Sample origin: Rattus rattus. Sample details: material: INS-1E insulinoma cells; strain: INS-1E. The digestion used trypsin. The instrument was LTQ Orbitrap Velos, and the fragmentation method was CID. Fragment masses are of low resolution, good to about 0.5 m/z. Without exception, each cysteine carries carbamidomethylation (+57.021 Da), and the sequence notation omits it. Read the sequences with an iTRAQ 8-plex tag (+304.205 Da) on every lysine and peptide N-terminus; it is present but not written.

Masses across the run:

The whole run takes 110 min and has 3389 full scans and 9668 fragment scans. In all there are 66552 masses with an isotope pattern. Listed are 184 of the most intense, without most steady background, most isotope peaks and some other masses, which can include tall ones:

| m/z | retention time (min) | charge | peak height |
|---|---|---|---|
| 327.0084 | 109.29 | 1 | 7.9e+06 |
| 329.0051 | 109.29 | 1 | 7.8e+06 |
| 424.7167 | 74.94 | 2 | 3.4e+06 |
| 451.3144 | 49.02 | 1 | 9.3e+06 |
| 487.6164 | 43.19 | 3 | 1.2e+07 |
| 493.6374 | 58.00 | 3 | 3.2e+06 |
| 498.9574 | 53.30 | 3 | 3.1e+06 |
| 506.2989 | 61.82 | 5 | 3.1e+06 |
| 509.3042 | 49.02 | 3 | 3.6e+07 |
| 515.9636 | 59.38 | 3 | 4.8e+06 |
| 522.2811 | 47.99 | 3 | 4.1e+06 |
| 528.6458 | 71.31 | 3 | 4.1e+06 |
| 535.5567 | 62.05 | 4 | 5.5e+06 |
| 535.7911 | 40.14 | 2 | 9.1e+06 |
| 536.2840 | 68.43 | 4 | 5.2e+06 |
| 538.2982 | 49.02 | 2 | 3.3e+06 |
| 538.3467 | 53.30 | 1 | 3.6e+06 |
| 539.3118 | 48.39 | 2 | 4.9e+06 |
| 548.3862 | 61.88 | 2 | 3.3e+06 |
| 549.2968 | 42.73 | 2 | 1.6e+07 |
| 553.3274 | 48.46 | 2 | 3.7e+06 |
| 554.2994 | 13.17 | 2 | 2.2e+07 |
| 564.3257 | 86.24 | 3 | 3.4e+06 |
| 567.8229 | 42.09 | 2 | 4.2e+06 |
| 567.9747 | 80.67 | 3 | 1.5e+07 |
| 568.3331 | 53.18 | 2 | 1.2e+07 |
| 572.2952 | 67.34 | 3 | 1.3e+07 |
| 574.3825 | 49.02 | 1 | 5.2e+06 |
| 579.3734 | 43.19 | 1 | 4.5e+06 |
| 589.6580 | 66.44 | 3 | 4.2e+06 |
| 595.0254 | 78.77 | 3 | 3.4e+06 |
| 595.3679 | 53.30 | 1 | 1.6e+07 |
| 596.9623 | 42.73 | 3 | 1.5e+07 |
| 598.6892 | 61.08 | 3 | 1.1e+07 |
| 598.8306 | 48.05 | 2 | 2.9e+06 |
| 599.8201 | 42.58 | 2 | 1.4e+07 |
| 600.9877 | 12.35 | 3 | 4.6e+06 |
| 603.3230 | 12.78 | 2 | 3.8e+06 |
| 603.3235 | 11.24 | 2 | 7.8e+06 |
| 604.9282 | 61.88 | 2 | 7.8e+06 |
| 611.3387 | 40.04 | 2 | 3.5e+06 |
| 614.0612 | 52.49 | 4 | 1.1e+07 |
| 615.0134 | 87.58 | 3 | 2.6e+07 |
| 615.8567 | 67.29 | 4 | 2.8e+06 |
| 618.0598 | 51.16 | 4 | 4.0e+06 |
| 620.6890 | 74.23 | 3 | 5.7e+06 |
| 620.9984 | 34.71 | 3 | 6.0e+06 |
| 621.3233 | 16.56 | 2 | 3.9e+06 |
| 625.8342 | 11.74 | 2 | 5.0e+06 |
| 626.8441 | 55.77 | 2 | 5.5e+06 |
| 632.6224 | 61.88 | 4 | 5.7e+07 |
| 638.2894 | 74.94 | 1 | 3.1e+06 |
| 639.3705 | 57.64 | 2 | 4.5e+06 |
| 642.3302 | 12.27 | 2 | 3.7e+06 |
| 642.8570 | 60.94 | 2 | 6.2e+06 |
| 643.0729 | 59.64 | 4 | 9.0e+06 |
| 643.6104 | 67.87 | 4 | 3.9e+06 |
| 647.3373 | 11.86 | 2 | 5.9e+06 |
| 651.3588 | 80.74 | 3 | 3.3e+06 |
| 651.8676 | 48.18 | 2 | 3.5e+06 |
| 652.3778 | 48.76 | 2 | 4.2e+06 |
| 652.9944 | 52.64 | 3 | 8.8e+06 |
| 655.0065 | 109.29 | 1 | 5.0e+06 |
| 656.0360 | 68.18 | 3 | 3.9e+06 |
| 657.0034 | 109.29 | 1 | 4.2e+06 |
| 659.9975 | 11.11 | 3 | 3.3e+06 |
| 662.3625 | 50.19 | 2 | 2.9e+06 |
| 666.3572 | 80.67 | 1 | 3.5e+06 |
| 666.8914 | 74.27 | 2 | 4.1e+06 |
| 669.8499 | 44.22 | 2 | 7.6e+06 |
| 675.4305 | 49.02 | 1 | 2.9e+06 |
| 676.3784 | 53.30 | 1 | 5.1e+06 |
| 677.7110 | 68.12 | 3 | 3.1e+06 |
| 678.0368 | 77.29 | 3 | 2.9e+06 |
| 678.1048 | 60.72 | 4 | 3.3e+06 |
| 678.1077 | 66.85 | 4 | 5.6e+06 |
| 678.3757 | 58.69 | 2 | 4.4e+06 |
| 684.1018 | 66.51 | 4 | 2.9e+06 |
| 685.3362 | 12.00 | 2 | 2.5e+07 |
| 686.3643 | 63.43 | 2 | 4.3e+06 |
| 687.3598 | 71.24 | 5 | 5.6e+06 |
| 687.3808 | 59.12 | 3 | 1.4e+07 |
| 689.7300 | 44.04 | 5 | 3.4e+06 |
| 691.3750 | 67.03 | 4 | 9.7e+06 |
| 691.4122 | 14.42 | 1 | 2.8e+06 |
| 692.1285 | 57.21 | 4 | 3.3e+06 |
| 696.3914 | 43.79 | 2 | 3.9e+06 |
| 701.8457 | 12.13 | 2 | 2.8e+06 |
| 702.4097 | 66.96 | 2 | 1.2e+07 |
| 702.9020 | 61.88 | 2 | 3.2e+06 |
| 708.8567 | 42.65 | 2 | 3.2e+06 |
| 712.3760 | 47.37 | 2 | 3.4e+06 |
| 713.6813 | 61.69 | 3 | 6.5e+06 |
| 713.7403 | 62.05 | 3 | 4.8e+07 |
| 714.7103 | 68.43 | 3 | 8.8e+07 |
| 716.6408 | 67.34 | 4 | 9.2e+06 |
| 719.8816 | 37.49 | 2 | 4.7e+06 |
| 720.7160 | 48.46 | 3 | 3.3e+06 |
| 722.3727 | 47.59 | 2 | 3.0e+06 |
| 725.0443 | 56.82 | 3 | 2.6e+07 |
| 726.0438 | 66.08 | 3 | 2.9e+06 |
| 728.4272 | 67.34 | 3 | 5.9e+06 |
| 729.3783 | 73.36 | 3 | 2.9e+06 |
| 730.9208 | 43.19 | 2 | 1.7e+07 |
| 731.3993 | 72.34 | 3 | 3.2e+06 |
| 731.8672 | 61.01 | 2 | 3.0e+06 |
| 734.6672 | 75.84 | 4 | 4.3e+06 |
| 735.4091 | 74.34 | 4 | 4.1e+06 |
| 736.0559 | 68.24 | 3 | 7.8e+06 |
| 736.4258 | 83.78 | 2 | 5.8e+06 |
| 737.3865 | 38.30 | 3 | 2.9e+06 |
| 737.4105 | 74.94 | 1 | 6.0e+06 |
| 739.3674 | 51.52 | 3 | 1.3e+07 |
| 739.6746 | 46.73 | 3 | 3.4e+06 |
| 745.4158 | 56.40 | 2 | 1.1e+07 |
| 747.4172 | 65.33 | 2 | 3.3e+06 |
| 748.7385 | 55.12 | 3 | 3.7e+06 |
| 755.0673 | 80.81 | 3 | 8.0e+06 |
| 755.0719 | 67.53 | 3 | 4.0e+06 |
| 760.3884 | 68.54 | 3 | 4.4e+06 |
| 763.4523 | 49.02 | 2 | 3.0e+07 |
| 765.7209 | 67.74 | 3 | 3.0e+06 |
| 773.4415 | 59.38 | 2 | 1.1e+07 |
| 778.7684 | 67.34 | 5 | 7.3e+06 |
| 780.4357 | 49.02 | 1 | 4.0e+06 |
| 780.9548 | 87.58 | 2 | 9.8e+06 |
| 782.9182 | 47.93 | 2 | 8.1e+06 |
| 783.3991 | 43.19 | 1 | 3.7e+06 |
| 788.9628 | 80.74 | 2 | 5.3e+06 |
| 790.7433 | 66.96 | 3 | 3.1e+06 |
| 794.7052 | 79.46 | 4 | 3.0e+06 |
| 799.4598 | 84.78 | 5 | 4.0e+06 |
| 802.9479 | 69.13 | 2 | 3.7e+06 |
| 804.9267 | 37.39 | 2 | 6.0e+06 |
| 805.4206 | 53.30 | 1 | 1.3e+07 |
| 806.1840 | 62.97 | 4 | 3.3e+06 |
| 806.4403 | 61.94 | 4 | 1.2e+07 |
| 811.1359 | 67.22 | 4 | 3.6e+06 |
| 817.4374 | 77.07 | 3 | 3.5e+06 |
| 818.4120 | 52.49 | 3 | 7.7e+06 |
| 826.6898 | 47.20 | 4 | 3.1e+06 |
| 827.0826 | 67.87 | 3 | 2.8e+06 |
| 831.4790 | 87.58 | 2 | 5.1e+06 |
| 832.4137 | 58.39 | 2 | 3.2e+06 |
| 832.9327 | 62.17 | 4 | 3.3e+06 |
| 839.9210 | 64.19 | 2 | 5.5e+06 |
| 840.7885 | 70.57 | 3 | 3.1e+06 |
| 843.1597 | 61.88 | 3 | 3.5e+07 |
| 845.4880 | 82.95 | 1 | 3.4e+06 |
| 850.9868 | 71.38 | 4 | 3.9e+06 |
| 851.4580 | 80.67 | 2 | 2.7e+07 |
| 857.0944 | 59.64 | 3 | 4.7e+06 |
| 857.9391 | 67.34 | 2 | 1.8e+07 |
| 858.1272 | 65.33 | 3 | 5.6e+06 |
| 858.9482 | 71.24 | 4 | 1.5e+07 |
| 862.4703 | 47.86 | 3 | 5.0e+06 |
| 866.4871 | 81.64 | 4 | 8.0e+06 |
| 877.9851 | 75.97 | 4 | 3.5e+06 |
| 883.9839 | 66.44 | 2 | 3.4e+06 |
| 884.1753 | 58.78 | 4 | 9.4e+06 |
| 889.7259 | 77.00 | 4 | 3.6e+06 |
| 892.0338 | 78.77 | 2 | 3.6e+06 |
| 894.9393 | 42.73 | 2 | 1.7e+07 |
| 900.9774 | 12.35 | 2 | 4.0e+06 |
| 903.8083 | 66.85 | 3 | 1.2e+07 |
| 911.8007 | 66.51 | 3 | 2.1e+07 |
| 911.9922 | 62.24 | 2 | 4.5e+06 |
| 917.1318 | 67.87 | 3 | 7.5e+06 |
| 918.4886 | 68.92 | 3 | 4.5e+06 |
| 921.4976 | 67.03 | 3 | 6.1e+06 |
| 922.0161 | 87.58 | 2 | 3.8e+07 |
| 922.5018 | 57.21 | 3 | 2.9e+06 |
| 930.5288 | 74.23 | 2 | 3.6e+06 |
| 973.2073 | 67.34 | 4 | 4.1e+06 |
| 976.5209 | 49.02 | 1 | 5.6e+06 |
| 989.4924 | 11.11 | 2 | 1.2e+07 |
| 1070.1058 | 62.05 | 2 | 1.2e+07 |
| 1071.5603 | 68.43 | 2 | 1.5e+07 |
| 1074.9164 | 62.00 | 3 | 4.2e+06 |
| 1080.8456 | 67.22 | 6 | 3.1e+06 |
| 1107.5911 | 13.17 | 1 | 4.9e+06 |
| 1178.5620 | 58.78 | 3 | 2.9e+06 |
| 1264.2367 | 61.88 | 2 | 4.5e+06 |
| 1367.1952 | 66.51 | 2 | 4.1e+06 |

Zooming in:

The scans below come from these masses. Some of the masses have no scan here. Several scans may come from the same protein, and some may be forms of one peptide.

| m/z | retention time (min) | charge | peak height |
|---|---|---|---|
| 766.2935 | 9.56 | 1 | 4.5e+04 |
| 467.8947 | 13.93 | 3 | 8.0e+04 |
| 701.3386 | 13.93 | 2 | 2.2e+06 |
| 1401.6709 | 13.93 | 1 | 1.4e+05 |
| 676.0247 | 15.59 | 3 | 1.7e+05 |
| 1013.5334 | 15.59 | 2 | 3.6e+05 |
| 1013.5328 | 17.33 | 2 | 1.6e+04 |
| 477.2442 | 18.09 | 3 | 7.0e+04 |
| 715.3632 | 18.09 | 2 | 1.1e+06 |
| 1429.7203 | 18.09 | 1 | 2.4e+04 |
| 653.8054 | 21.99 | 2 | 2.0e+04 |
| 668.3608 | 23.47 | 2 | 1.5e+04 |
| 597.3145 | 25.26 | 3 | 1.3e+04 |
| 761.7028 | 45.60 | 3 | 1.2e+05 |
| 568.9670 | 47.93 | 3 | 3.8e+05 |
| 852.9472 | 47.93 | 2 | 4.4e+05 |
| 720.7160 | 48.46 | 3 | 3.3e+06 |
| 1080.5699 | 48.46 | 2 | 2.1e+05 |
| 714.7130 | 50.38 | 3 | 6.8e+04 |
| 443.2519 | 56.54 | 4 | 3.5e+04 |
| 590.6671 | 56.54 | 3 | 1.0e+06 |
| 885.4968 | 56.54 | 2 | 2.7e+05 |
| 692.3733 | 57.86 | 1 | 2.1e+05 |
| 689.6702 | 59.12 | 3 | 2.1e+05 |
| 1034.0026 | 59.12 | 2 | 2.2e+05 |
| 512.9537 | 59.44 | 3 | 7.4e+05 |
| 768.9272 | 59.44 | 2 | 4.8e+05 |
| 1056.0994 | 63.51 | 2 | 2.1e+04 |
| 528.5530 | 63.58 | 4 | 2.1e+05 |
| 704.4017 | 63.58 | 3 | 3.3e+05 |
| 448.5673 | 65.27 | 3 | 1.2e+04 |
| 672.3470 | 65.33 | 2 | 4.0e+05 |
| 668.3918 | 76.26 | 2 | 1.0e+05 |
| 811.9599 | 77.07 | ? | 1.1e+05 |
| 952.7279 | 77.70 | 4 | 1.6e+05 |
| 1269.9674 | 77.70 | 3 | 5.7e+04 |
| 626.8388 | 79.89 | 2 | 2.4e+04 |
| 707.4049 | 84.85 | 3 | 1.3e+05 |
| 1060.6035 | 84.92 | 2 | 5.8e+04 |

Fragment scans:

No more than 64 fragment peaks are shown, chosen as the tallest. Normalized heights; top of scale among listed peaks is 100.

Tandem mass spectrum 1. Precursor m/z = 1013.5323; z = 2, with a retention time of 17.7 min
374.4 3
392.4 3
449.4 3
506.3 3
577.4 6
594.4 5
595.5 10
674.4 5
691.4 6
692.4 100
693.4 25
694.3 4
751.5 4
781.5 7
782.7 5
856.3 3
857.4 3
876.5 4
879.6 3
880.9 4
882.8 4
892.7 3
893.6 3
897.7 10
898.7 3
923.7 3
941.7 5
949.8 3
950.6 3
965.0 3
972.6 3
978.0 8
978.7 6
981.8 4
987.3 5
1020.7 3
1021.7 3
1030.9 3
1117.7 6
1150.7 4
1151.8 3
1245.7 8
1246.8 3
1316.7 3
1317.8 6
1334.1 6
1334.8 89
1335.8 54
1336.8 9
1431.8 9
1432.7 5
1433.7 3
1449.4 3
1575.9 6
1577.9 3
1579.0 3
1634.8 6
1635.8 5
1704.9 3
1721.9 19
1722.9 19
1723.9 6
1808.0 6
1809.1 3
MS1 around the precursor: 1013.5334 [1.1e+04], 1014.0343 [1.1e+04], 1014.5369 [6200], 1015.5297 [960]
Proposed peptides:
#1 SGGADPSLQQGEGSK 0.99
Protein: Signal recognition particle 19 kDa protein (Srp19, A0A8I6AFH8, Rattus norvegicus)
Peak identities:
  595.5 y3
  781.5 y5
  1150.7 y8
  1334.8 y10
  1577.9 y13
  1634.8 y14
  392.4 b1
  449.4 b2
  506.3 b3
  577.4 b4
  692.4 b5
  876.5 b7
  1117.7 b9
  1245.7 b10
  1431.8 b12
  1575.9 b14
  1316.7 y10-H2O
  1317.8 y10-NH3
  674.4 b5-H2O
  693.4 b5+i
  1151.8 y8+i
  1246.8 b10+i
  1335.8 y10+i
  1579.0 y13+i
  1635.8 y14+i

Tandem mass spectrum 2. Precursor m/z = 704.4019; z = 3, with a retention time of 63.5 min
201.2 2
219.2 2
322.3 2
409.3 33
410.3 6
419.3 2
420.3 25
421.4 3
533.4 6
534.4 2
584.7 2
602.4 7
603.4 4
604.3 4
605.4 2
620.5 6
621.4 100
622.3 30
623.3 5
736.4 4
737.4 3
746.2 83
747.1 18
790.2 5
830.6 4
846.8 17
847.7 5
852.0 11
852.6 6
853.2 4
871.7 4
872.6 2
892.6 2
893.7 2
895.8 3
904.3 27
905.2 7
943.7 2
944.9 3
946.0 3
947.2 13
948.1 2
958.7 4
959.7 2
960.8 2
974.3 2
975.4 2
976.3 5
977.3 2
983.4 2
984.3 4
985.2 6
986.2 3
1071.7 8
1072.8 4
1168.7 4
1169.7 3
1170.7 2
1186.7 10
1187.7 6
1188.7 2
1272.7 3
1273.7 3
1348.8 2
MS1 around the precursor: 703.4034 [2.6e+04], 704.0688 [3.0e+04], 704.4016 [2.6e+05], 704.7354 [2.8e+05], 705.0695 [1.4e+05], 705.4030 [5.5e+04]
Proposed peptides:
#1 DISPLLKDPDSFR 0.99
Protein: Adenine phosphoribosyltransferase (Aprt, P36972, Rattus norvegicus)
Peak identities:
  322.3 y2
  409.3 y3
  621.4 y5
  736.4 y6
  1168.7 y7
  790.2 y11^2
  846.8 y12^2
  420.3 b1
  533.4 b2
  620.5 b3
  830.6 b5
  943.7 b6
  746.2 b8^2
  852.0 b10^2
  895.8 b11^2
  604.3 y5-NH3
  602.4 b3-H2O
  410.3 y3+i
  421.4 b1+i
  534.4 b2+i
  605.4 y5-NH3+i
  622.3 y5+i
  1169.7 y7+i

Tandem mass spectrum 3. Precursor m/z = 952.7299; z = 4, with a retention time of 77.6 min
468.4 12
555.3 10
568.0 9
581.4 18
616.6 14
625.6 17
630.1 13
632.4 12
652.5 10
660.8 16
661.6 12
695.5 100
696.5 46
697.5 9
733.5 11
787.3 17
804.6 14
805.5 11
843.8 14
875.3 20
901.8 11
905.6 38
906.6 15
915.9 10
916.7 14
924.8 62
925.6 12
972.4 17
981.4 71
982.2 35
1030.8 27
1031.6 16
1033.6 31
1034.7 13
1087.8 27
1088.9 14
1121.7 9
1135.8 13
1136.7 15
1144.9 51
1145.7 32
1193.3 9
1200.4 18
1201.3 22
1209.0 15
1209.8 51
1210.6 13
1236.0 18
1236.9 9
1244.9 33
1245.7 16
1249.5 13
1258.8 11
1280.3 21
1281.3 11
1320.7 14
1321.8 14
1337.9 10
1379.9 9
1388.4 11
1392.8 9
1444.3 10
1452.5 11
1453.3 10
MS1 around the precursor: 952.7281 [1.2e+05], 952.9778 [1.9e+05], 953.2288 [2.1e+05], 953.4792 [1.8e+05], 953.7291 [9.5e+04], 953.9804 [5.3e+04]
Proposed peptides:
#1 YLNPLQTDAAENNVCDINTVHGLFATGTIEGR 0.99
Protein: Nucleolar protein 10 (Nol10, Q66H99, Rattus norvegicus)
Peak identities:
  632.4 y6
  733.5 y7
  804.6 y8
  1121.7 y11
  1258.8 y12
  630.1 y12^2
  843.8 y16^2
  981.4 y18^2
  1030.8 y19^2
  1087.8 y20^2
  1144.9 y21^2
  1244.9 y23^2
  1280.3 y24^2
  1337.9 y25^2
  1388.4 y26^2
  1452.5 y27^2
  468.4 b1
  581.4 b2
  695.5 b3
  905.6 b5
  1033.6 b6
  1320.7 b9
  924.8 b14^2
  696.5 b3+i
  906.6 b5+i
  1034.7 b6+i
  1321.8 b9+i

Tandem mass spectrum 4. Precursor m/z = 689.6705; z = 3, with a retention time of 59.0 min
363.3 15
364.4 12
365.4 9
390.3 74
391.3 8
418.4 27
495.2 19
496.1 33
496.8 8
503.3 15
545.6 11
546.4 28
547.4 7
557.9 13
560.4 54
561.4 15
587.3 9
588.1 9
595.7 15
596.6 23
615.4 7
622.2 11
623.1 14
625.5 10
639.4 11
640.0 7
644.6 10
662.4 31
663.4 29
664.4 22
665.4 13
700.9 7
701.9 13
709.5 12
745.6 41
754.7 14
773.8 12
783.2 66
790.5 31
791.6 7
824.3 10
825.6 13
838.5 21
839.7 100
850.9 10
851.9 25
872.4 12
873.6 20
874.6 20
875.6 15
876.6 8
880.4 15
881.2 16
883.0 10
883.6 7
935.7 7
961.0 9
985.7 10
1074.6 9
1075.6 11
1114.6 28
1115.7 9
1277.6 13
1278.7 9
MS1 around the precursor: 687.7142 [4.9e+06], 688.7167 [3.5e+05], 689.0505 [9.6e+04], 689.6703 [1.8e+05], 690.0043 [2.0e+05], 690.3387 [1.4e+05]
Proposed peptides:
#1 IQYEM(+15.99)EYTEGISQR 0.99
Protein: Mitochondrial fission factor (Mff, Q4KM98, Rattus norvegicus)
Peak identities:
  503.3 y4
  560.4 y5
  790.5 y7
  615.4 y10^2
  825.6 y13^2
  418.4 b1
  546.4 b2
  709.5 b3
  838.5 b4
  985.7 b5
  1114.6 b6
  1277.6 b7
  639.4 b7^2
  754.7 b9^2
  783.2 b10^2
  839.7 b11^2
  883.0 b12^2
  745.6 b9-H2O^2
  390.3 y3 or a1
  547.4 b2+i
  561.4 y5+i
  791.6 y7+i
  1115.7 b6+i
  1278.7 b7+i

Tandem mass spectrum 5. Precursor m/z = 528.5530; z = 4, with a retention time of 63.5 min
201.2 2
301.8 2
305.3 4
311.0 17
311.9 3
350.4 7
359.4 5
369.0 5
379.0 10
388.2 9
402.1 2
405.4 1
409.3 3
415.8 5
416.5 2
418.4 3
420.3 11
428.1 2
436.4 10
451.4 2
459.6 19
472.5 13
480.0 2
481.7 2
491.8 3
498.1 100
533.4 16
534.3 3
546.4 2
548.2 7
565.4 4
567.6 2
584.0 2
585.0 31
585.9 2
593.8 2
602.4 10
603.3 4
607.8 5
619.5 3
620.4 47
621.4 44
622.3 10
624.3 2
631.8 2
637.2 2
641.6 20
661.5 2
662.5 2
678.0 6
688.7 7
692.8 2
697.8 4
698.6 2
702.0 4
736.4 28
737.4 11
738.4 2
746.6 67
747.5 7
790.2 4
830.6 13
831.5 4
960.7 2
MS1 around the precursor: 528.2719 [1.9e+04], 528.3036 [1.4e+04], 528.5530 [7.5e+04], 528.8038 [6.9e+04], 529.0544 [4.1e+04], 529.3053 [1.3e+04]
The same neutral mass as scan 2, in a different charge state and at about the same time. The peaks in common include scan 2's b1, b2, b3, b5, y3, y5, y6 and y11^2.
Proposed peptides:
#1 DISPLLKDPDSFR 0.99
Protein: Adenine phosphoribosyltransferase (Aprt, P36972, Rattus norvegicus)
Peak identities:
  409.3 y3
  621.4 y5
  736.4 y6
  369.0 y6^2
  585.0 y7^2
  641.6 y8^2
  746.6 y10^2
  498.1 y10^3
  790.2 y11^2
  420.3 b1
  533.4 b2
  620.4 b3
  830.6 b5
  472.5 b6^2
  602.4 b3-H2O
  311.0 b3^2 or y5^2
  534.3 b2+i
  622.3 y5+i
  737.4 y6+i
  831.5 b5+i

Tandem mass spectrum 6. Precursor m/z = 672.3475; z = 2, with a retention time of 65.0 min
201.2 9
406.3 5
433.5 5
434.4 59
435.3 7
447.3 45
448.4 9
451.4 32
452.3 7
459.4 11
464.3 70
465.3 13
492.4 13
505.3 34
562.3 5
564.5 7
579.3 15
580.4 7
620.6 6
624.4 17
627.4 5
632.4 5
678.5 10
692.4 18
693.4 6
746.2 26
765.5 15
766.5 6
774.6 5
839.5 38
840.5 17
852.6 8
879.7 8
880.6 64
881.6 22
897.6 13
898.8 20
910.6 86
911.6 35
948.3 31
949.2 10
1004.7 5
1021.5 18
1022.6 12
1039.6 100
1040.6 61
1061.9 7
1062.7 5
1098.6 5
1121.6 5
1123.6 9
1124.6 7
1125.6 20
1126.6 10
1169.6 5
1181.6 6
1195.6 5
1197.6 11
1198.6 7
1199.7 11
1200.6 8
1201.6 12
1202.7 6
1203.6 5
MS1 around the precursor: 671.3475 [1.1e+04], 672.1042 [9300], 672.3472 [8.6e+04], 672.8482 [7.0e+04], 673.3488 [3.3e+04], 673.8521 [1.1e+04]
Proposed peptides:
#1 EAFIDW(+31.99)AR 0.90
Protein: Endoplasmic reticulum oxidoreductase 1 beta (Ero1b, A0A8I6A3H1, Rattus norvegicus)
Peak identities:
  464.3 y3
  579.3 y4
  692.4 y5
  839.5 y6
  910.6 y7
  434.4 b1
  505.3 b2
  765.5 b4
  880.6 b5
  1098.6 b6
  1169.6 b7
  562.3 y4-NH3
  406.3 a1
  624.4 a3
  852.6 a5
  435.3 b1+i
  465.3 y3+i
  580.4 y4+i
  693.4 y5+i
  766.5 b4+i
  840.5 y6+i
  881.6 b5+i
  911.6 y7+i

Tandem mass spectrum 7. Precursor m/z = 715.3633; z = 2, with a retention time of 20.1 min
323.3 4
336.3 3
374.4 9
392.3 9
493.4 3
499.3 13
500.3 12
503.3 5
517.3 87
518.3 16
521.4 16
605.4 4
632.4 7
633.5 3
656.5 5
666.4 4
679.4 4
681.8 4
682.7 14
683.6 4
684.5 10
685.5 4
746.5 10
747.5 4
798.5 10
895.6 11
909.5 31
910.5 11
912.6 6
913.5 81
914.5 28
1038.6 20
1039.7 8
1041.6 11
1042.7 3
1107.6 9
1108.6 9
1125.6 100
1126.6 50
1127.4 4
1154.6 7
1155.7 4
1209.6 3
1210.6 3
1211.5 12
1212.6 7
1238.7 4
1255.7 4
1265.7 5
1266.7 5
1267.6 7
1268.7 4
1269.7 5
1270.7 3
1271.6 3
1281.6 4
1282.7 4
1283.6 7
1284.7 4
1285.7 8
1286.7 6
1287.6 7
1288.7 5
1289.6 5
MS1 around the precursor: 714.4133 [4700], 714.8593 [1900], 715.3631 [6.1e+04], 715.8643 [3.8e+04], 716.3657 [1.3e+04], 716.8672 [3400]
Proposed peptides:
#1 SEYNDQLTR 0.99
Protein: Carnitine O-palmitoyltransferase 2, mitochondrial (Cpt2, P18886, Rattus norvegicus)
Peak identities:
  517.3 y4
  632.4 y5
  746.5 y6
  909.5 y7
  1038.6 y8
  392.3 b1
  521.4 b2
  684.5 b3
  798.5 b4
  913.5 b5
  1041.6 b6
  1154.6 b7
  1255.7 b8
  499.3 y4-H2O
  503.3 b2-H2O
  666.4 b3-H2O
  895.6 b5-H2O
  1238.7 b8-NH3
  493.4 a2
  656.5 a3
  518.3 y4+i
  633.5 y5+i
  685.5 b3+i
  747.5 y6+i
  910.5 y7+i
  914.5 b5+i
  1039.7 y8+i
  1042.7 b6+i
  1155.7 b7+i

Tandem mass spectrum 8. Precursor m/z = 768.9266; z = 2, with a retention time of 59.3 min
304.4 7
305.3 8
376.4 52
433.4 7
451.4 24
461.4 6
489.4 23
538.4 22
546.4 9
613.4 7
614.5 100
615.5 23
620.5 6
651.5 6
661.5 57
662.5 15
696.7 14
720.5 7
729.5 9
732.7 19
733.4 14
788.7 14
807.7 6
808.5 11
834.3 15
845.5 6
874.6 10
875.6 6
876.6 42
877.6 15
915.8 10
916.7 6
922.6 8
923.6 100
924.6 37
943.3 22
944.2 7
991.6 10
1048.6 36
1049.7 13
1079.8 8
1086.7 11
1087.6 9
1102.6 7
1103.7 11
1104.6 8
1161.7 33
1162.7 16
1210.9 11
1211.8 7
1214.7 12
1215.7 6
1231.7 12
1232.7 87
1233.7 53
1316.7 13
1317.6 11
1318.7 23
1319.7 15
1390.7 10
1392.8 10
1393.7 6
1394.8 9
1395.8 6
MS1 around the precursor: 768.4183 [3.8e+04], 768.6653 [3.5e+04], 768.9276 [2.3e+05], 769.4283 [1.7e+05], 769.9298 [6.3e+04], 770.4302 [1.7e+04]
Proposed peptides:
#1 ALGDFDYK 0.99
Protein: Protein phosphatase 1A (Ppm1a, P20650, Rattus norvegicus)
Peak identities:
  451.4 y1
  614.5 y2
  729.5 y3
  876.6 y4
  991.6 y5
  1048.6 y6
  1161.7 y7
  376.4 b1
  489.4 b2
  546.4 b3
  661.5 b4
  808.5 b5
  923.6 b6
  1086.7 b7
  433.4 y1-H2O
  461.4 a2
  615.5 y2+i
  662.5 b4+i
  877.6 y4+i
  924.6 b6+i
  1049.7 y6+i
  1087.6 b7+i
  1162.7 y7+i

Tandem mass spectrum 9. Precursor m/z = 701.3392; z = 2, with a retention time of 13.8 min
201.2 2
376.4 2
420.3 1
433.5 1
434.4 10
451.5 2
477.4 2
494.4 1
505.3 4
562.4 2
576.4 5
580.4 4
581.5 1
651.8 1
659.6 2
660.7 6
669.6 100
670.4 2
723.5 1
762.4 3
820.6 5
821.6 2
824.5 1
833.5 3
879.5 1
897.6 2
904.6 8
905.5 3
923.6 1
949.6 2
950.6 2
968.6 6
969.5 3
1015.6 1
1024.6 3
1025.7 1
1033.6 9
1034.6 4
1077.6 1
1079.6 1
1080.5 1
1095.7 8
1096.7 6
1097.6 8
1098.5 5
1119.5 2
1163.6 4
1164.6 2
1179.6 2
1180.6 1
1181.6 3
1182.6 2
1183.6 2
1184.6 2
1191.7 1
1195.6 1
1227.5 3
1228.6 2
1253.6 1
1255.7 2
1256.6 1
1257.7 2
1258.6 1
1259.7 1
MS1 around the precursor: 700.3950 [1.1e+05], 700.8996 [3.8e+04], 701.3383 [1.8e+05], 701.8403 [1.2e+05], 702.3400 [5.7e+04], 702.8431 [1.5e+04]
Proposed peptides:
#1 EAAM(+15.99)GQGFDR 0.90
Protein: Carnitine O-palmitoyltransferase 2, mitochondrial (Cpt2, P18886, Rattus norvegicus)
Peak identities:
  968.6 y9
  434.4 b1
  505.3 b2
  576.4 b3
  762.4 b5-H2O
  1095.7 b8-NH3
  969.5 y9+i
  1096.7 b8-NH3+i

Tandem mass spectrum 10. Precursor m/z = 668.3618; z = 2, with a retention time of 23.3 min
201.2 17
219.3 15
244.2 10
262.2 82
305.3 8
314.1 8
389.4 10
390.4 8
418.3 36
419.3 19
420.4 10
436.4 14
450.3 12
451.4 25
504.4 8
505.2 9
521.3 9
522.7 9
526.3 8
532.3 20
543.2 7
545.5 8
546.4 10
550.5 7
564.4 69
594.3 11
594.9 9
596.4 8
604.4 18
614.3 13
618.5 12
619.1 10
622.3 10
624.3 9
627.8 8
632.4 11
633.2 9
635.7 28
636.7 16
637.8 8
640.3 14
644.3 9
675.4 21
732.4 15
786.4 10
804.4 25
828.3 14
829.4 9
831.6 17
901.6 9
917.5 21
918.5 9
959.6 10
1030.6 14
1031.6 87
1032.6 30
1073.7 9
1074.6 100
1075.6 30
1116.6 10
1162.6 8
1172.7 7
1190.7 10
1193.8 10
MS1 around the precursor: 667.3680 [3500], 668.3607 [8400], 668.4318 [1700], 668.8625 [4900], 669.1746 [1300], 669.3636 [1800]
Proposed peptides:
#1 NLEAVQDSR 0.99
Protein: Dedicator of cytokinesis 6 (Dock6, A0A8I6ANH8, Rattus norvegicus)
Peak identities:
  262.2 y2
  505.2 y4
  604.4 y5
  675.4 y6
  804.4 y7
  917.5 y8
  419.3 b1
  532.3 b2
  732.4 b4
  831.6 b5
  959.6 b6
  1074.6 b7
  504.4 a2
  244.2 y2-H2O or y4-H2O^2
  918.5 y8+i
  1075.6 b7+i

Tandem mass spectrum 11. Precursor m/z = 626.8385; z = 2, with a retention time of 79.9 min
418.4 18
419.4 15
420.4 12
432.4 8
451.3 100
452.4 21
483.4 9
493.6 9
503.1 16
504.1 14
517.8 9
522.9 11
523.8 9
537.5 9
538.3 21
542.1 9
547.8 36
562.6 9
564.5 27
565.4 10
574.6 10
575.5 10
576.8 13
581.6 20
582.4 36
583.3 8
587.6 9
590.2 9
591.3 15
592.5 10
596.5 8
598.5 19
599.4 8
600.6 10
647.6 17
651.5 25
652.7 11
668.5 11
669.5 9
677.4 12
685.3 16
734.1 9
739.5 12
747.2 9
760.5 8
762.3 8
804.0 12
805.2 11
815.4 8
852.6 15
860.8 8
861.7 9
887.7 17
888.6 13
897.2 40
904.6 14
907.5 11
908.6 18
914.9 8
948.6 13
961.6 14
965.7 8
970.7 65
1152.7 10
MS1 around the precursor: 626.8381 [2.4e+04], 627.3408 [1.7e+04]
Proposed peptides: no confident match

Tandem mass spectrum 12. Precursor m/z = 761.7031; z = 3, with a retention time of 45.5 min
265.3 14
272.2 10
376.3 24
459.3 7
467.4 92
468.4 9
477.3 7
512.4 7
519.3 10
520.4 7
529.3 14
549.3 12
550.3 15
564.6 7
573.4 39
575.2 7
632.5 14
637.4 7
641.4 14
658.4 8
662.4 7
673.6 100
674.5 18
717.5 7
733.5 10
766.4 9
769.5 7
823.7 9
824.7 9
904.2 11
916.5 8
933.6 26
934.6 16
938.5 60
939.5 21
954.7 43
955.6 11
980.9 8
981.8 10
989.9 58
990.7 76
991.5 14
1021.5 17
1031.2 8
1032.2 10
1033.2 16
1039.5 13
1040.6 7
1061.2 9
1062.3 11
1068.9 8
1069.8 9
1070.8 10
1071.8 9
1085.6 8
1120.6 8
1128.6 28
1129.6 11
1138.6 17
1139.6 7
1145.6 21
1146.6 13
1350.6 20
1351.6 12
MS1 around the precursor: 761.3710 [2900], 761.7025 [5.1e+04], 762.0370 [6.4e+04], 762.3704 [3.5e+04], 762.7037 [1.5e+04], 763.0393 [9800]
Proposed peptides:
#1 ATCEGDTVPDFQETRPR 0.99
Protein: Endophilin-B2 (Sh3glb2, Q5PPJ9, Rattus norvegicus)
Peak identities:
  272.2 y2
  529.3 y4
  265.3 y4^2
  658.4 y5
  933.6 y7
  467.4 y7^2
  1145.6 y9
  573.4 y9^2
  673.6 y11^2
  904.2 y15^2
  954.7 y16^2
  376.3 b1
  477.3 b2
  637.4 b3
  766.4 b4
  938.5 b6
  1039.5 b7
  1138.6 b8
  1350.6 b10
  512.4 y4-NH3
  641.4 y5-NH3
  769.5 y6-NH3
  916.5 y7-NH3
  1128.6 y9-NH3
  459.3 b2-H2O
  1021.5 b7-H2O
  1120.6 b8-H2O
  934.6 y7+i
  939.5 b6+i
  1040.6 b7+i
  1129.6 y9-NH3+i
  1139.6 b8+i
  1146.6 y9+i
  1351.6 b10+i

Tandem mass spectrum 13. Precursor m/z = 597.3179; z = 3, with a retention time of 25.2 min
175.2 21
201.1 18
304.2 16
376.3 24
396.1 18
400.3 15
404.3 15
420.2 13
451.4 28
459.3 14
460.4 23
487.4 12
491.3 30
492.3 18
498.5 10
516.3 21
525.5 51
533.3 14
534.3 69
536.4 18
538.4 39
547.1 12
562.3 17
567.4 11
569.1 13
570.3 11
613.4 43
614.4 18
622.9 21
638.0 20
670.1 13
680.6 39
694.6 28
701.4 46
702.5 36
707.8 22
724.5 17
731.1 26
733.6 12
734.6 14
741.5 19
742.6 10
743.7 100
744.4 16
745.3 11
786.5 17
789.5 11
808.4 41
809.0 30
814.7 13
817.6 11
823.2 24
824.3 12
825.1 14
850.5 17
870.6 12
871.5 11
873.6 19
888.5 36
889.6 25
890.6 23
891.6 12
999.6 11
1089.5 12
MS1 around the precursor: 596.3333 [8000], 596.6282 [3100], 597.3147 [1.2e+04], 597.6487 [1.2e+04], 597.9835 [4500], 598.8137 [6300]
Proposed peptides:
#1 AGSRDEEQPLLDR 0.99
Protein: Sad1 and UNC84 domain containing 1 (Sun1, A0A8I6A5F2, Rattus norvegicus)
Peak identities:
  175.2 y1
  516.3 y4
  613.4 y5
  741.5 y6
  870.6 y7
  999.6 y8
  707.8 y12^2
  376.3 b1
  525.5 b7^2
  638.0 b9^2
  694.6 b10^2
  808.4 b12^2
  614.4 y5+i
  742.6 y6+i

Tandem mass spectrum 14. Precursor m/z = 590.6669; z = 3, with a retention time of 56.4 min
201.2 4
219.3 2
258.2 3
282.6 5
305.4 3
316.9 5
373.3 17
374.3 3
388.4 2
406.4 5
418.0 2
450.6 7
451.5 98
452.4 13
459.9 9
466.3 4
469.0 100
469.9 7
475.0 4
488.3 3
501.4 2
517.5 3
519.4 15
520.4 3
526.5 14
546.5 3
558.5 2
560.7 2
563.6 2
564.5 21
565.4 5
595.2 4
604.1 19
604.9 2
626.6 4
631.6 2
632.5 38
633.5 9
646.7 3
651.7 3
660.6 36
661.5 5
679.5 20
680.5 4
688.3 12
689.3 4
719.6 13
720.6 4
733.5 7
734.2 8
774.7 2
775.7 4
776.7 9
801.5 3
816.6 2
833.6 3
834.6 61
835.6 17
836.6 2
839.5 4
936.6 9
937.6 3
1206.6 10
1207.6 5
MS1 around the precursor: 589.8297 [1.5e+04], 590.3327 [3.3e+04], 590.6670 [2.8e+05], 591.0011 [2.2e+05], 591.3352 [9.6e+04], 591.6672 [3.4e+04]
Proposed peptides:
#1 TLISDPCDIK 0.99
Protein: Protein arginine N-methyltransferase 3 (Prmt3, O70467, Rattus norvegicus)
Peak identities:
  451.5 y1
  564.5 y2
  679.5 y3
  839.5 y4
  936.6 y5
  469.0 y5^2
  526.5 y6^2
  626.6 y8^2
  406.4 b1
  519.4 b2
  632.5 b3
  719.6 b4
  834.6 b5
  1206.6 b8
  604.1 b8^2
  660.6 b9^2
  459.9 y5-H2O^2
  501.4 b2-H2O
  816.6 b5-H2O
  452.4 y1+i
  520.4 b2+i
  565.4 y2+i
  633.5 b3+i
  680.5 y3+i
  720.6 b4+i
  835.6 b5+i
  937.6 y5+i
  1207.6 b8+i

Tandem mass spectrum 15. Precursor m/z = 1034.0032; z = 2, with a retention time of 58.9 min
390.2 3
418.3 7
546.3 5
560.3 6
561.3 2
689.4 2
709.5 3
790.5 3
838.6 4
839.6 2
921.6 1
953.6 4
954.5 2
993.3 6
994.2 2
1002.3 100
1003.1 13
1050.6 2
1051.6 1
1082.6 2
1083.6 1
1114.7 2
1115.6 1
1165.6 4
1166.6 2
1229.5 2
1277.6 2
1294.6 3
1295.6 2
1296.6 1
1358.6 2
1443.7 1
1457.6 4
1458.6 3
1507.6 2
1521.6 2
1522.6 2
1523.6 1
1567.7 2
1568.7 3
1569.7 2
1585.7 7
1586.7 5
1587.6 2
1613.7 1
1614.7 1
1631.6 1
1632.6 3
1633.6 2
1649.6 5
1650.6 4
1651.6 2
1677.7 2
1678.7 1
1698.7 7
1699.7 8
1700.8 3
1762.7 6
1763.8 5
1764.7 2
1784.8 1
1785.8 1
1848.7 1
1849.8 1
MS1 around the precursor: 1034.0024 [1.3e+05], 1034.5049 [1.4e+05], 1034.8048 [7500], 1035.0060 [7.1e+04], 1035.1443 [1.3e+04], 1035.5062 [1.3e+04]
Same neutral mass as scan 4, at another charge and at about the same time. The peaks in common include that scan's b1, b2, b3, b4, b7, y5 and y7.
Proposed peptides:
#1 IQYEM(+15.99)EYTEGISQR 0.99
Protein: Mitochondrial fission factor (Mff, Q4KM98, Rattus norvegicus)
Peak identities:
  390.2 y3
  560.3 y5
  689.4 y6
  790.5 y7
  953.6 y8
  1649.6 y13
  418.3 b1
  546.3 b2
  709.5 b3
  838.6 b4
  1277.6 b7
  1507.6 b9
  1632.6 y13-NH3
  561.3 y5+i
  839.6 b4+i
  954.5 y8+i
  1633.6 y13-NH3+i
  1650.6 y13+i

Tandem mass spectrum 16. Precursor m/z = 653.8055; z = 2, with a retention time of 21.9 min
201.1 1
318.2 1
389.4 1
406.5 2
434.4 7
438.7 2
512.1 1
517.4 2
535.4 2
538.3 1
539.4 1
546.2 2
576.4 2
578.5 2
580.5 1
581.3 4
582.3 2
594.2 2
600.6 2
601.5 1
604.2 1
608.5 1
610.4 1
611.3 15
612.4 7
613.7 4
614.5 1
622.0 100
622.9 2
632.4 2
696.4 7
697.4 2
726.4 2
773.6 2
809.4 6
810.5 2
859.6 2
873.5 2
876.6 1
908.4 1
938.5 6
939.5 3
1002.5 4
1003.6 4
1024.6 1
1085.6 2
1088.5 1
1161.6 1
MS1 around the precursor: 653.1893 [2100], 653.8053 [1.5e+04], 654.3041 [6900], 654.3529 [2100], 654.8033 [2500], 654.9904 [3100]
Proposed peptides:
#1 EM(+15.99)DYICR 0.70
Protein: Complex I assembly factor TIMMDC1, mitochondrial (Timmdc1, Q6AY94, Rattus norvegicus), if the peptide is right
Peak identities:
  611.3 y4
  726.4 y5
  434.4 b1
  581.3 b2
  696.4 b3
  582.3 b2+i
  612.4 y4+i
  697.4 b3+i

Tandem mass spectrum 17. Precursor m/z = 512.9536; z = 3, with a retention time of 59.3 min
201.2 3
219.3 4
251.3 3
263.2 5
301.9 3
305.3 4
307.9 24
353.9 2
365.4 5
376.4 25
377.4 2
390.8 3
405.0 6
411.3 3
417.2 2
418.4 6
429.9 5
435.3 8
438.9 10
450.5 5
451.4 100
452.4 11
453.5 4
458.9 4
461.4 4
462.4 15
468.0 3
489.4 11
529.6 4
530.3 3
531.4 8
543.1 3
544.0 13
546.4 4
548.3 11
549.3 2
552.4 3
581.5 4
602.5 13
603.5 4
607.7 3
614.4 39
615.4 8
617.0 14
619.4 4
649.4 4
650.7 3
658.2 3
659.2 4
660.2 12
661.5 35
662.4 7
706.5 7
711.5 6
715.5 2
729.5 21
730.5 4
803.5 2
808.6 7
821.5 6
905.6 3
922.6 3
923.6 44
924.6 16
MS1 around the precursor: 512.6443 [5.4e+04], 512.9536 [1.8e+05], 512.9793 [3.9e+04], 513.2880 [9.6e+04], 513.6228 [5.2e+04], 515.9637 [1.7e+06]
Same neutral mass as scan 8, at another charge and at about the same time. The peaks in common include that scan's b2, b3, b4, b5, b6, y1, y2 and y3.
Proposed peptides:
#1 ALGDFDYK 0.99
Protein: Protein phosphatase 1A (Ppm1a, P20650, Rattus norvegicus)
Peak identities:
  451.4 y1
  614.4 y2
  307.9 y2^2
  729.5 y3
  438.9 y4^2
  581.5 y7^2
  376.4 b1
  489.4 b2
  546.4 b3
  661.5 b4
  808.6 b5
  923.6 b6
  462.4 b6^2
  544.0 b7^2
  711.5 y3-H2O
  905.6 b6-H2O
  377.4 b1+i
  452.4 y1+i
  615.4 y2+i
  662.4 b4+i
  730.5 y3+i
  924.6 b6+i

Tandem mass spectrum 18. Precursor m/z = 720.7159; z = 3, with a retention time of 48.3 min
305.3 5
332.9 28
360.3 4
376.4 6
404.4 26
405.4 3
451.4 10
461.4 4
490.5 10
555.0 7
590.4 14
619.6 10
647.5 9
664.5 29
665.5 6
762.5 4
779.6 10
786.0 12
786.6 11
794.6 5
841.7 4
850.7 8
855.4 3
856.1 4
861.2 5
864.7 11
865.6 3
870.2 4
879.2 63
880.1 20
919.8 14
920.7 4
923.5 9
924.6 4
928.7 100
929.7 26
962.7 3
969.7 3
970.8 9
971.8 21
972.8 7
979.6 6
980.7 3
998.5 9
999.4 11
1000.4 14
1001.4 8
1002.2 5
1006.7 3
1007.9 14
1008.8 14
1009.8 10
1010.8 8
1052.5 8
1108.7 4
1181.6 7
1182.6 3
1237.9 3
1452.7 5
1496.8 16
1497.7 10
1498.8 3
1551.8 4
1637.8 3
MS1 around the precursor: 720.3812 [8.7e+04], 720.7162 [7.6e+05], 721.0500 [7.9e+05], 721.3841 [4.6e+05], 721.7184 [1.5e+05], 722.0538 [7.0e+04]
Proposed peptides:
#1 VGEGFEEETVDGRK 0.99
Protein: Cellular retinoic acid-binding protein 1 (Crabp1, P62966, Rattus norvegicus)
Peak identities:
  451.4 y1
  664.5 y3
  332.9 y3^2
  779.6 y4
  979.6 y6
  490.5 y6^2
  1108.7 y7
  555.0 y7^2
  1237.9 y8
  619.6 y8^2
  786.0 y11^2
  850.7 y12^2
  879.2 y13^2
  404.4 b1
  461.4 b2
  590.4 b3
  794.6 b5
  923.5 b6
  1052.5 b7
  1181.6 b8
  1496.8 b11
  855.4 b13^2
  762.5 y4-NH3
  962.7 y6-NH3
  841.7 y12-H2O^2
  376.4 a1
  647.5 b4 or y3-NH3
  405.4 b1+i
  665.5 y3+i
  924.6 b6+i
  980.7 y6+i
  1182.6 b8+i
  1497.7 b11+i

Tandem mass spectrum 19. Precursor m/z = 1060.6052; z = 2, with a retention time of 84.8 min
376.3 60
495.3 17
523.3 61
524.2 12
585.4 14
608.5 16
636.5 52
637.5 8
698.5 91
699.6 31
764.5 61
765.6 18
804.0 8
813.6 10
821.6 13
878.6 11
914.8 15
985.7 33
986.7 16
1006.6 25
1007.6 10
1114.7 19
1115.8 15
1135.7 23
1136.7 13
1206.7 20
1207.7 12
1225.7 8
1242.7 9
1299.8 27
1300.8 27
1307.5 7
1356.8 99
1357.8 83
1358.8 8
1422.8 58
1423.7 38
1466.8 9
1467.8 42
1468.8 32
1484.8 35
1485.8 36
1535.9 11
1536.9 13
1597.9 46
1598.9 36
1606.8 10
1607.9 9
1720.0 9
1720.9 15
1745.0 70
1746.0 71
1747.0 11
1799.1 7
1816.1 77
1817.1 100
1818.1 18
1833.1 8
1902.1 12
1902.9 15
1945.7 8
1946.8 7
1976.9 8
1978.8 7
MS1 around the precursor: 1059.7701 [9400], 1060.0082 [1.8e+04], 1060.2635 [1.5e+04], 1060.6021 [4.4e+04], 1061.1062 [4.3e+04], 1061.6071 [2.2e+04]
Proposed peptides:
#1 AFLQGGQEATDIALLLR 0.99
Protein: Dynactin subunit 1 (Dctn1, P28023, Rattus norvegicus)
Peak identities:
  585.4 y5
  698.5 y6
  813.6 y7
  985.7 y9
  1114.7 y10
  1242.7 y11
  1299.8 y12
  1356.8 y13
  1484.8 y14
  1597.9 y15
  1745.0 y16
  376.3 b1
  523.3 b2
  636.5 b3
  764.5 b4
  821.6 b5
  878.6 b6
  1006.6 b7
  1135.7 b8
  1206.7 b9
  1422.8 b11
  1535.9 b12
  1606.8 b13
  1720.0 b14
  1833.1 b15
  1225.7 y11-NH3
  1466.8 y14-H2O
  1467.8 y14-NH3
  495.3 a2
  608.5 a3
  524.2 b2+i
  637.5 b3+i
  699.6 y6+i
  765.6 b4+i
  986.7 y9+i
  1007.6 b7+i
  1115.8 y10+i
  1136.7 b8+i
  1207.7 b9+i
  1300.8 y12+i
  1357.8 y13+i
  1423.7 b11+i
  1468.8 y14-NH3+i
  1485.8 y14+i
  1598.9 y15+i
  1607.9 b13+i
  1746.0 y16+i

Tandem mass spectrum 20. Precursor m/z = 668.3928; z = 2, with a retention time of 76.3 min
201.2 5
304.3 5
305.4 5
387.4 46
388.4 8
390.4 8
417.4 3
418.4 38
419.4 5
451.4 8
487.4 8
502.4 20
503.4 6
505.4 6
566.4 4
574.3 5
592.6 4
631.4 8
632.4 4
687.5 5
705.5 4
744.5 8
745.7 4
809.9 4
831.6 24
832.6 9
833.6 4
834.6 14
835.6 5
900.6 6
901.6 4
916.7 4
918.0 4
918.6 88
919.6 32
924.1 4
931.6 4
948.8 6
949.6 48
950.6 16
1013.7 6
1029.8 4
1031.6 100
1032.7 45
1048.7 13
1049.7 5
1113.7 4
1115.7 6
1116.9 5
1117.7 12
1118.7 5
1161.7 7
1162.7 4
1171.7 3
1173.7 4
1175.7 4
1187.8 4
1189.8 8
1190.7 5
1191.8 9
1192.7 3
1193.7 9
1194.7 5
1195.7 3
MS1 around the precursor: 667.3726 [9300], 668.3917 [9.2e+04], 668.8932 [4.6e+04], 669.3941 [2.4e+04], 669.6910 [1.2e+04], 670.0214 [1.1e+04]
Proposed peptides:
#1 LSSLEDVLR 0.99
Protein: Sad1 and UNC84 domain containing 1 (Sun1, A0A8I6A5F2, Rattus norvegicus)
Peak identities:
  387.4 y3
  502.4 y4
  631.4 y5
  744.5 y6
  831.6 y7
  918.6 y8
  418.4 b1
  505.4 b2
  592.6 b3
  705.5 b4
  834.6 b5
  949.6 b6
  1048.7 b7
  1161.7 b8
  900.6 y8-H2O
  487.4 b2-H2O
  687.5 b4-H2O
  931.6 b6-H2O
  390.4 a1
  388.4 y3+i
  419.4 b1+i
  503.4 y4+i
  632.4 y5+i
  745.7 y6+i
  832.6 y7+i
  835.6 b5+i
  919.6 y8+i
  950.6 b6+i
  1049.7 b7+i
  1162.7 b8+i

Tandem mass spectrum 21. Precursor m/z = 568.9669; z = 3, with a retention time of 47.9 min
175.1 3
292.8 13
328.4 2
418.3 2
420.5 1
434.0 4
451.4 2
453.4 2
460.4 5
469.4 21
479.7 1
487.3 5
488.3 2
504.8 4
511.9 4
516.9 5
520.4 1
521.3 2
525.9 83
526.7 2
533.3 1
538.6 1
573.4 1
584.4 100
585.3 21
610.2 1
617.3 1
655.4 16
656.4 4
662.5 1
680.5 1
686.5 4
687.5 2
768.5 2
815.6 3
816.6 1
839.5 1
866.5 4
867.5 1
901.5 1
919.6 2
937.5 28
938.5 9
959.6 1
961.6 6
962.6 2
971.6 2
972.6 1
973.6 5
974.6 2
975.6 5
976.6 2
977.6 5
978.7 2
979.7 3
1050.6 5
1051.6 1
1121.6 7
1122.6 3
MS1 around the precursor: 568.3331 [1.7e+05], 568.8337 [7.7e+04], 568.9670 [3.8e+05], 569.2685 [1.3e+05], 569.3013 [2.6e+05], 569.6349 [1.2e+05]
Proposed peptides:
#1 LDM(+15.99)GEALAPPSQR 0.99
Protein: Proline-, glutamic acid- and leucine-rich protein 1 (Pelp1, Q56B11, Rattus norvegicus)
Peak identities:
  175.1 y1
  487.3 y4
  584.4 y5
  292.8 y5^2
  655.4 y6
  328.4 y6^2
  768.5 y7
  839.5 y8
  418.3 b1
  866.5 b5
  937.5 b6
  1050.6 b7
  525.9 b7^2
  1121.6 b8
  919.6 b6-H2O
  460.4 b6-H2O^2
  516.9 b7-H2O^2
  469.4 b6^2 or y4-H2O
  585.3 y5+i
  656.4 y6+i
  867.5 b5+i
  938.5 b6+i
  1051.6 b7+i
  1122.6 b8+i

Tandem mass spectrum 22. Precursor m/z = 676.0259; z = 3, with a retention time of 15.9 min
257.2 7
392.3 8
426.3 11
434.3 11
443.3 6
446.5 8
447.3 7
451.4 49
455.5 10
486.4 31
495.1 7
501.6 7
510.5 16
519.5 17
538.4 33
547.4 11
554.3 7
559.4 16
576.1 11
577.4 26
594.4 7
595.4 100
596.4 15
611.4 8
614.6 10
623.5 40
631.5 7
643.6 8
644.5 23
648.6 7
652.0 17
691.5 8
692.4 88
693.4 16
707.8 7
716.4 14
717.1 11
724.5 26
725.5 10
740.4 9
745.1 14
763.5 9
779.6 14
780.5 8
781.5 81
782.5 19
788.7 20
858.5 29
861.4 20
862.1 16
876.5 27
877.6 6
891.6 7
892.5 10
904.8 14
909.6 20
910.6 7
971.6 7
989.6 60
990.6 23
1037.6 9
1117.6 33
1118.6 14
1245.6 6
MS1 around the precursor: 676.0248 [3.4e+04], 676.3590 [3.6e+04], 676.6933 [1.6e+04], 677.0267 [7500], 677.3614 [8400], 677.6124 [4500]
The same neutral mass as scan 1, in a different charge state, but 2 min earlier. Shared peaks include scan 1's b1, b4, b5, b7, b9, b10, y3 and y5.
Proposed peptides:
#1 SGGADPSLQQGEGSK 0.99
Protein: Signal recognition particle 19 kDa protein (Srp19, A0A8I6AFH8, Rattus norvegicus)
Peak identities:
  451.4 y1
  538.4 y2
  595.4 y3
  724.5 y4
  781.5 y5
  909.6 y6
  455.5 y6^2
  1037.6 y7
  519.5 y7^2
  576.1 y8^2
  392.3 b1
  577.4 b4
  692.4 b5
  876.5 b7
  989.6 b8
  1117.6 b9
  1245.6 b10
  623.5 b10^2
  652.0 b11^2
  745.1 b13^2
  788.7 b14^2
  434.3 y1-NH3
  763.5 y5-H2O
  891.6 y6-H2O
  892.5 y6-NH3
  510.5 y7-H2O^2
  858.5 b7-H2O
  971.6 b8-H2O
  486.4 b8-H2O^2
  614.6 b10-H2O^2
  779.6 b14-H2O^2
  559.4 b4-H2O or b9^2
  716.4 b12^2 or y11-H2O^2
  596.4 y3+i
  693.4 b5+i
  782.5 y5+i
  877.6 b7+i
  910.6 y6+i
  990.6 b8+i
  1118.6 b9+i

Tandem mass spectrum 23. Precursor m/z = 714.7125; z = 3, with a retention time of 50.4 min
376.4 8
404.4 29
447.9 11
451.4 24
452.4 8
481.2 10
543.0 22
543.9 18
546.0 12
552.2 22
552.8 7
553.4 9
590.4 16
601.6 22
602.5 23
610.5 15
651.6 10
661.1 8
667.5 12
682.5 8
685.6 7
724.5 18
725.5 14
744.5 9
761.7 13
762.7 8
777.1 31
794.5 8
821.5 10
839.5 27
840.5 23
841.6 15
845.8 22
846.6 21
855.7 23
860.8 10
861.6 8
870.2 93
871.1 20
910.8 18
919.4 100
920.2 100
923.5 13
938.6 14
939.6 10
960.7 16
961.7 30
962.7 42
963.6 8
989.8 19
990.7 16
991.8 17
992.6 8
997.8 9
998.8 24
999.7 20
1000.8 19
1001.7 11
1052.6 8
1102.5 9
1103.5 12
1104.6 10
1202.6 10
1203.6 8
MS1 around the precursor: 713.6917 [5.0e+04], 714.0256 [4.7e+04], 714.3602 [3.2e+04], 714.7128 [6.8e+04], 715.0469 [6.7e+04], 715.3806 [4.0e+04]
Compared with scan 18, the neutral mass is about 18.01 Da lighter. Recurring here: that scan's b1, b3, b5, b6, b7 and y1. Moved by the same mass, divided by the ion's charge: that scan's y4 to 761.7, y6 to 961.7, y7^2 to 546.0, y8^2 to 610.5, y11^2 to 777.1.
Proposed peptides:
#1 VGEGFEEETVD(-18.01)GRK 0.65
#2 VGEGFEEET(-18.01)VDGRK 0.20
Protein: Cellular retinoic acid-binding protein 1 (Crabp1, P62966, Rattus norvegicus)
Peak identities, assuming the first:
  451.4 y1
  761.7 y4
  961.7 y6
  546.0 y7^2
  610.5 y8^2
  777.1 y11^2
  870.2 y13^2
  404.4 b1
  590.4 b3
  794.5 b5
  923.5 b6
  1052.6 b7
  744.5 y4-NH3
  682.5 b10-H2O^2
  376.4 a1
  452.4 y1+i
  762.7 y4+i

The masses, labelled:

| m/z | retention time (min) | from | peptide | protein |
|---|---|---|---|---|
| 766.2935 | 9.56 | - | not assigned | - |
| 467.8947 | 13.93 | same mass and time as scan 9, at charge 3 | EAAM(+15.99)GQGFDR | Cpt2 |
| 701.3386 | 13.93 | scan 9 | EAAM(+15.99)GQGFDR | Cpt2 |
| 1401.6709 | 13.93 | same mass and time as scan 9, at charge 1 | EAAM(+15.99)GQGFDR | Cpt2 |
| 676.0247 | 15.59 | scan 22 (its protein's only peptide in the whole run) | SGGADPSLQQGEGSK | Srp19 (rests on one peptide) |
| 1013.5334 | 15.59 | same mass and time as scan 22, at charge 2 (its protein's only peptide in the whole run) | SGGADPSLQQGEGSK | Srp19 (rests on one peptide) |
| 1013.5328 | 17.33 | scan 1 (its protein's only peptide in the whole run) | SGGADPSLQQGEGSK | Srp19 (rests on one peptide) |
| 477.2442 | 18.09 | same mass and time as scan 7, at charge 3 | SEYNDQLTR | Cpt2 |
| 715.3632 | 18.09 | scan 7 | SEYNDQLTR | Cpt2 |
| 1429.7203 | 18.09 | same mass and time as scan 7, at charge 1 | SEYNDQLTR | Cpt2 |
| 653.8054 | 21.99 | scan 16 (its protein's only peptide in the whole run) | EM(+15.99)DYICR (uncertain) | Timmdc1, if the peptide is right (rests on one peptide) |
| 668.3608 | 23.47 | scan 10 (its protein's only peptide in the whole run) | NLEAVQDSR | Dock6 (rests on one peptide) |
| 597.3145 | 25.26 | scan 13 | AGSRDEEQPLLDR | Sun1 |
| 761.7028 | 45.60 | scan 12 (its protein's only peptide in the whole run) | ATCEGDTVPDFQETRPR | Sh3glb2 (rests on one peptide) |
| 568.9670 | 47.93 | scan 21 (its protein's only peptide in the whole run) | LDM(+15.99)GEALAPPSQR | Pelp1 (rests on one peptide) |
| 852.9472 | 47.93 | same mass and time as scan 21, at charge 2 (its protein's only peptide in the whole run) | LDM(+15.99)GEALAPPSQR | Pelp1 (rests on one peptide) |
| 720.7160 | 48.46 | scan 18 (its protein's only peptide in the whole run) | VGEGFEEETVDGRK | Crabp1 (rests on one peptide) |
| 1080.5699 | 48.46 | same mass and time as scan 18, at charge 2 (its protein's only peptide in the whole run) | VGEGFEEETVDGRK | Crabp1 (rests on one peptide) |
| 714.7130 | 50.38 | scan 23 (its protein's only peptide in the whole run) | VGEGFEEETVD(-18.01)GRK (site uncertain) | Crabp1 (rests on one peptide) |
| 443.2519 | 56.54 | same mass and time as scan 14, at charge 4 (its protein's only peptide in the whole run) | TLISDPCDIK | Prmt3 (rests on one peptide) |
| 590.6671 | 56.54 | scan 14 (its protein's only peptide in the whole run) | TLISDPCDIK | Prmt3 (rests on one peptide) |
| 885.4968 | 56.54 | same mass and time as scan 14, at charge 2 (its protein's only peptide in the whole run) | TLISDPCDIK | Prmt3 (rests on one peptide) |
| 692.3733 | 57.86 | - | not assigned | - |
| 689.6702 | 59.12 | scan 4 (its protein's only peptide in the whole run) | IQYEM(+15.99)EYTEGISQR | Mff (rests on one peptide) |
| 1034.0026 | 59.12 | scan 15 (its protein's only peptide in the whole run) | IQYEM(+15.99)EYTEGISQR | Mff (rests on one peptide) |
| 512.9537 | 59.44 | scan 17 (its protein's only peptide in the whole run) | ALGDFDYK | Ppm1a (rests on one peptide) |
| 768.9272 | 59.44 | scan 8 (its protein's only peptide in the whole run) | ALGDFDYK | Ppm1a (rests on one peptide) |
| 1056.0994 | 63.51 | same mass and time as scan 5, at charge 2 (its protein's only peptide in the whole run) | DISPLLKDPDSFR | Aprt (rests on one peptide) |
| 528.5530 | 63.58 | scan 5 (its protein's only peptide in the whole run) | DISPLLKDPDSFR | Aprt (rests on one peptide) |
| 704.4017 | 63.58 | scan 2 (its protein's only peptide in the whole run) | DISPLLKDPDSFR | Aprt (rests on one peptide) |
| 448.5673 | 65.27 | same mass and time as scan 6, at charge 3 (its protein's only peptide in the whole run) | EAFIDW(+31.99)AR | Ero1b (rests on one peptide) |
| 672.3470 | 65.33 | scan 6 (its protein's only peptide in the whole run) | EAFIDW(+31.99)AR | Ero1b (rests on one peptide) |
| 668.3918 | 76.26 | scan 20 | LSSLEDVLR | Sun1 |
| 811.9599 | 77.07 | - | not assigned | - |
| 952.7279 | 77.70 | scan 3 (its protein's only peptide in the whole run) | YLNPLQTDAAENNVCDINTVHGLFATGTIEGR | Nol10 (rests on one peptide) |
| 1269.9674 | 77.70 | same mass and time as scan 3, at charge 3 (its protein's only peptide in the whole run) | YLNPLQTDAAENNVCDINTVHGLFATGTIEGR | Nol10 (rests on one peptide) |
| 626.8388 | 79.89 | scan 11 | not assigned | - |
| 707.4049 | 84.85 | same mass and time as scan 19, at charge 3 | AFLQGGQEATDIALLLR | Dctn1 |
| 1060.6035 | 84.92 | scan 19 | AFLQGGQEATDIALLLR | Dctn1 |

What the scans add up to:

- Scans 7 and 9: 2 peptides of Carnitine O-palmitoyltransferase 2, mitochondrial (Cpt2, P18886, Rattus norvegicus). These scans cover residues 143-151 and 545-554 of its 658 residues.
- Scans 13 and 20: 2 peptides of Sad1 and UNC84 domain containing 1 (Sun1, A0A8I6A5F2, Rattus norvegicus). These scans cover residues 601-609 and 629-641 of its 944 residues.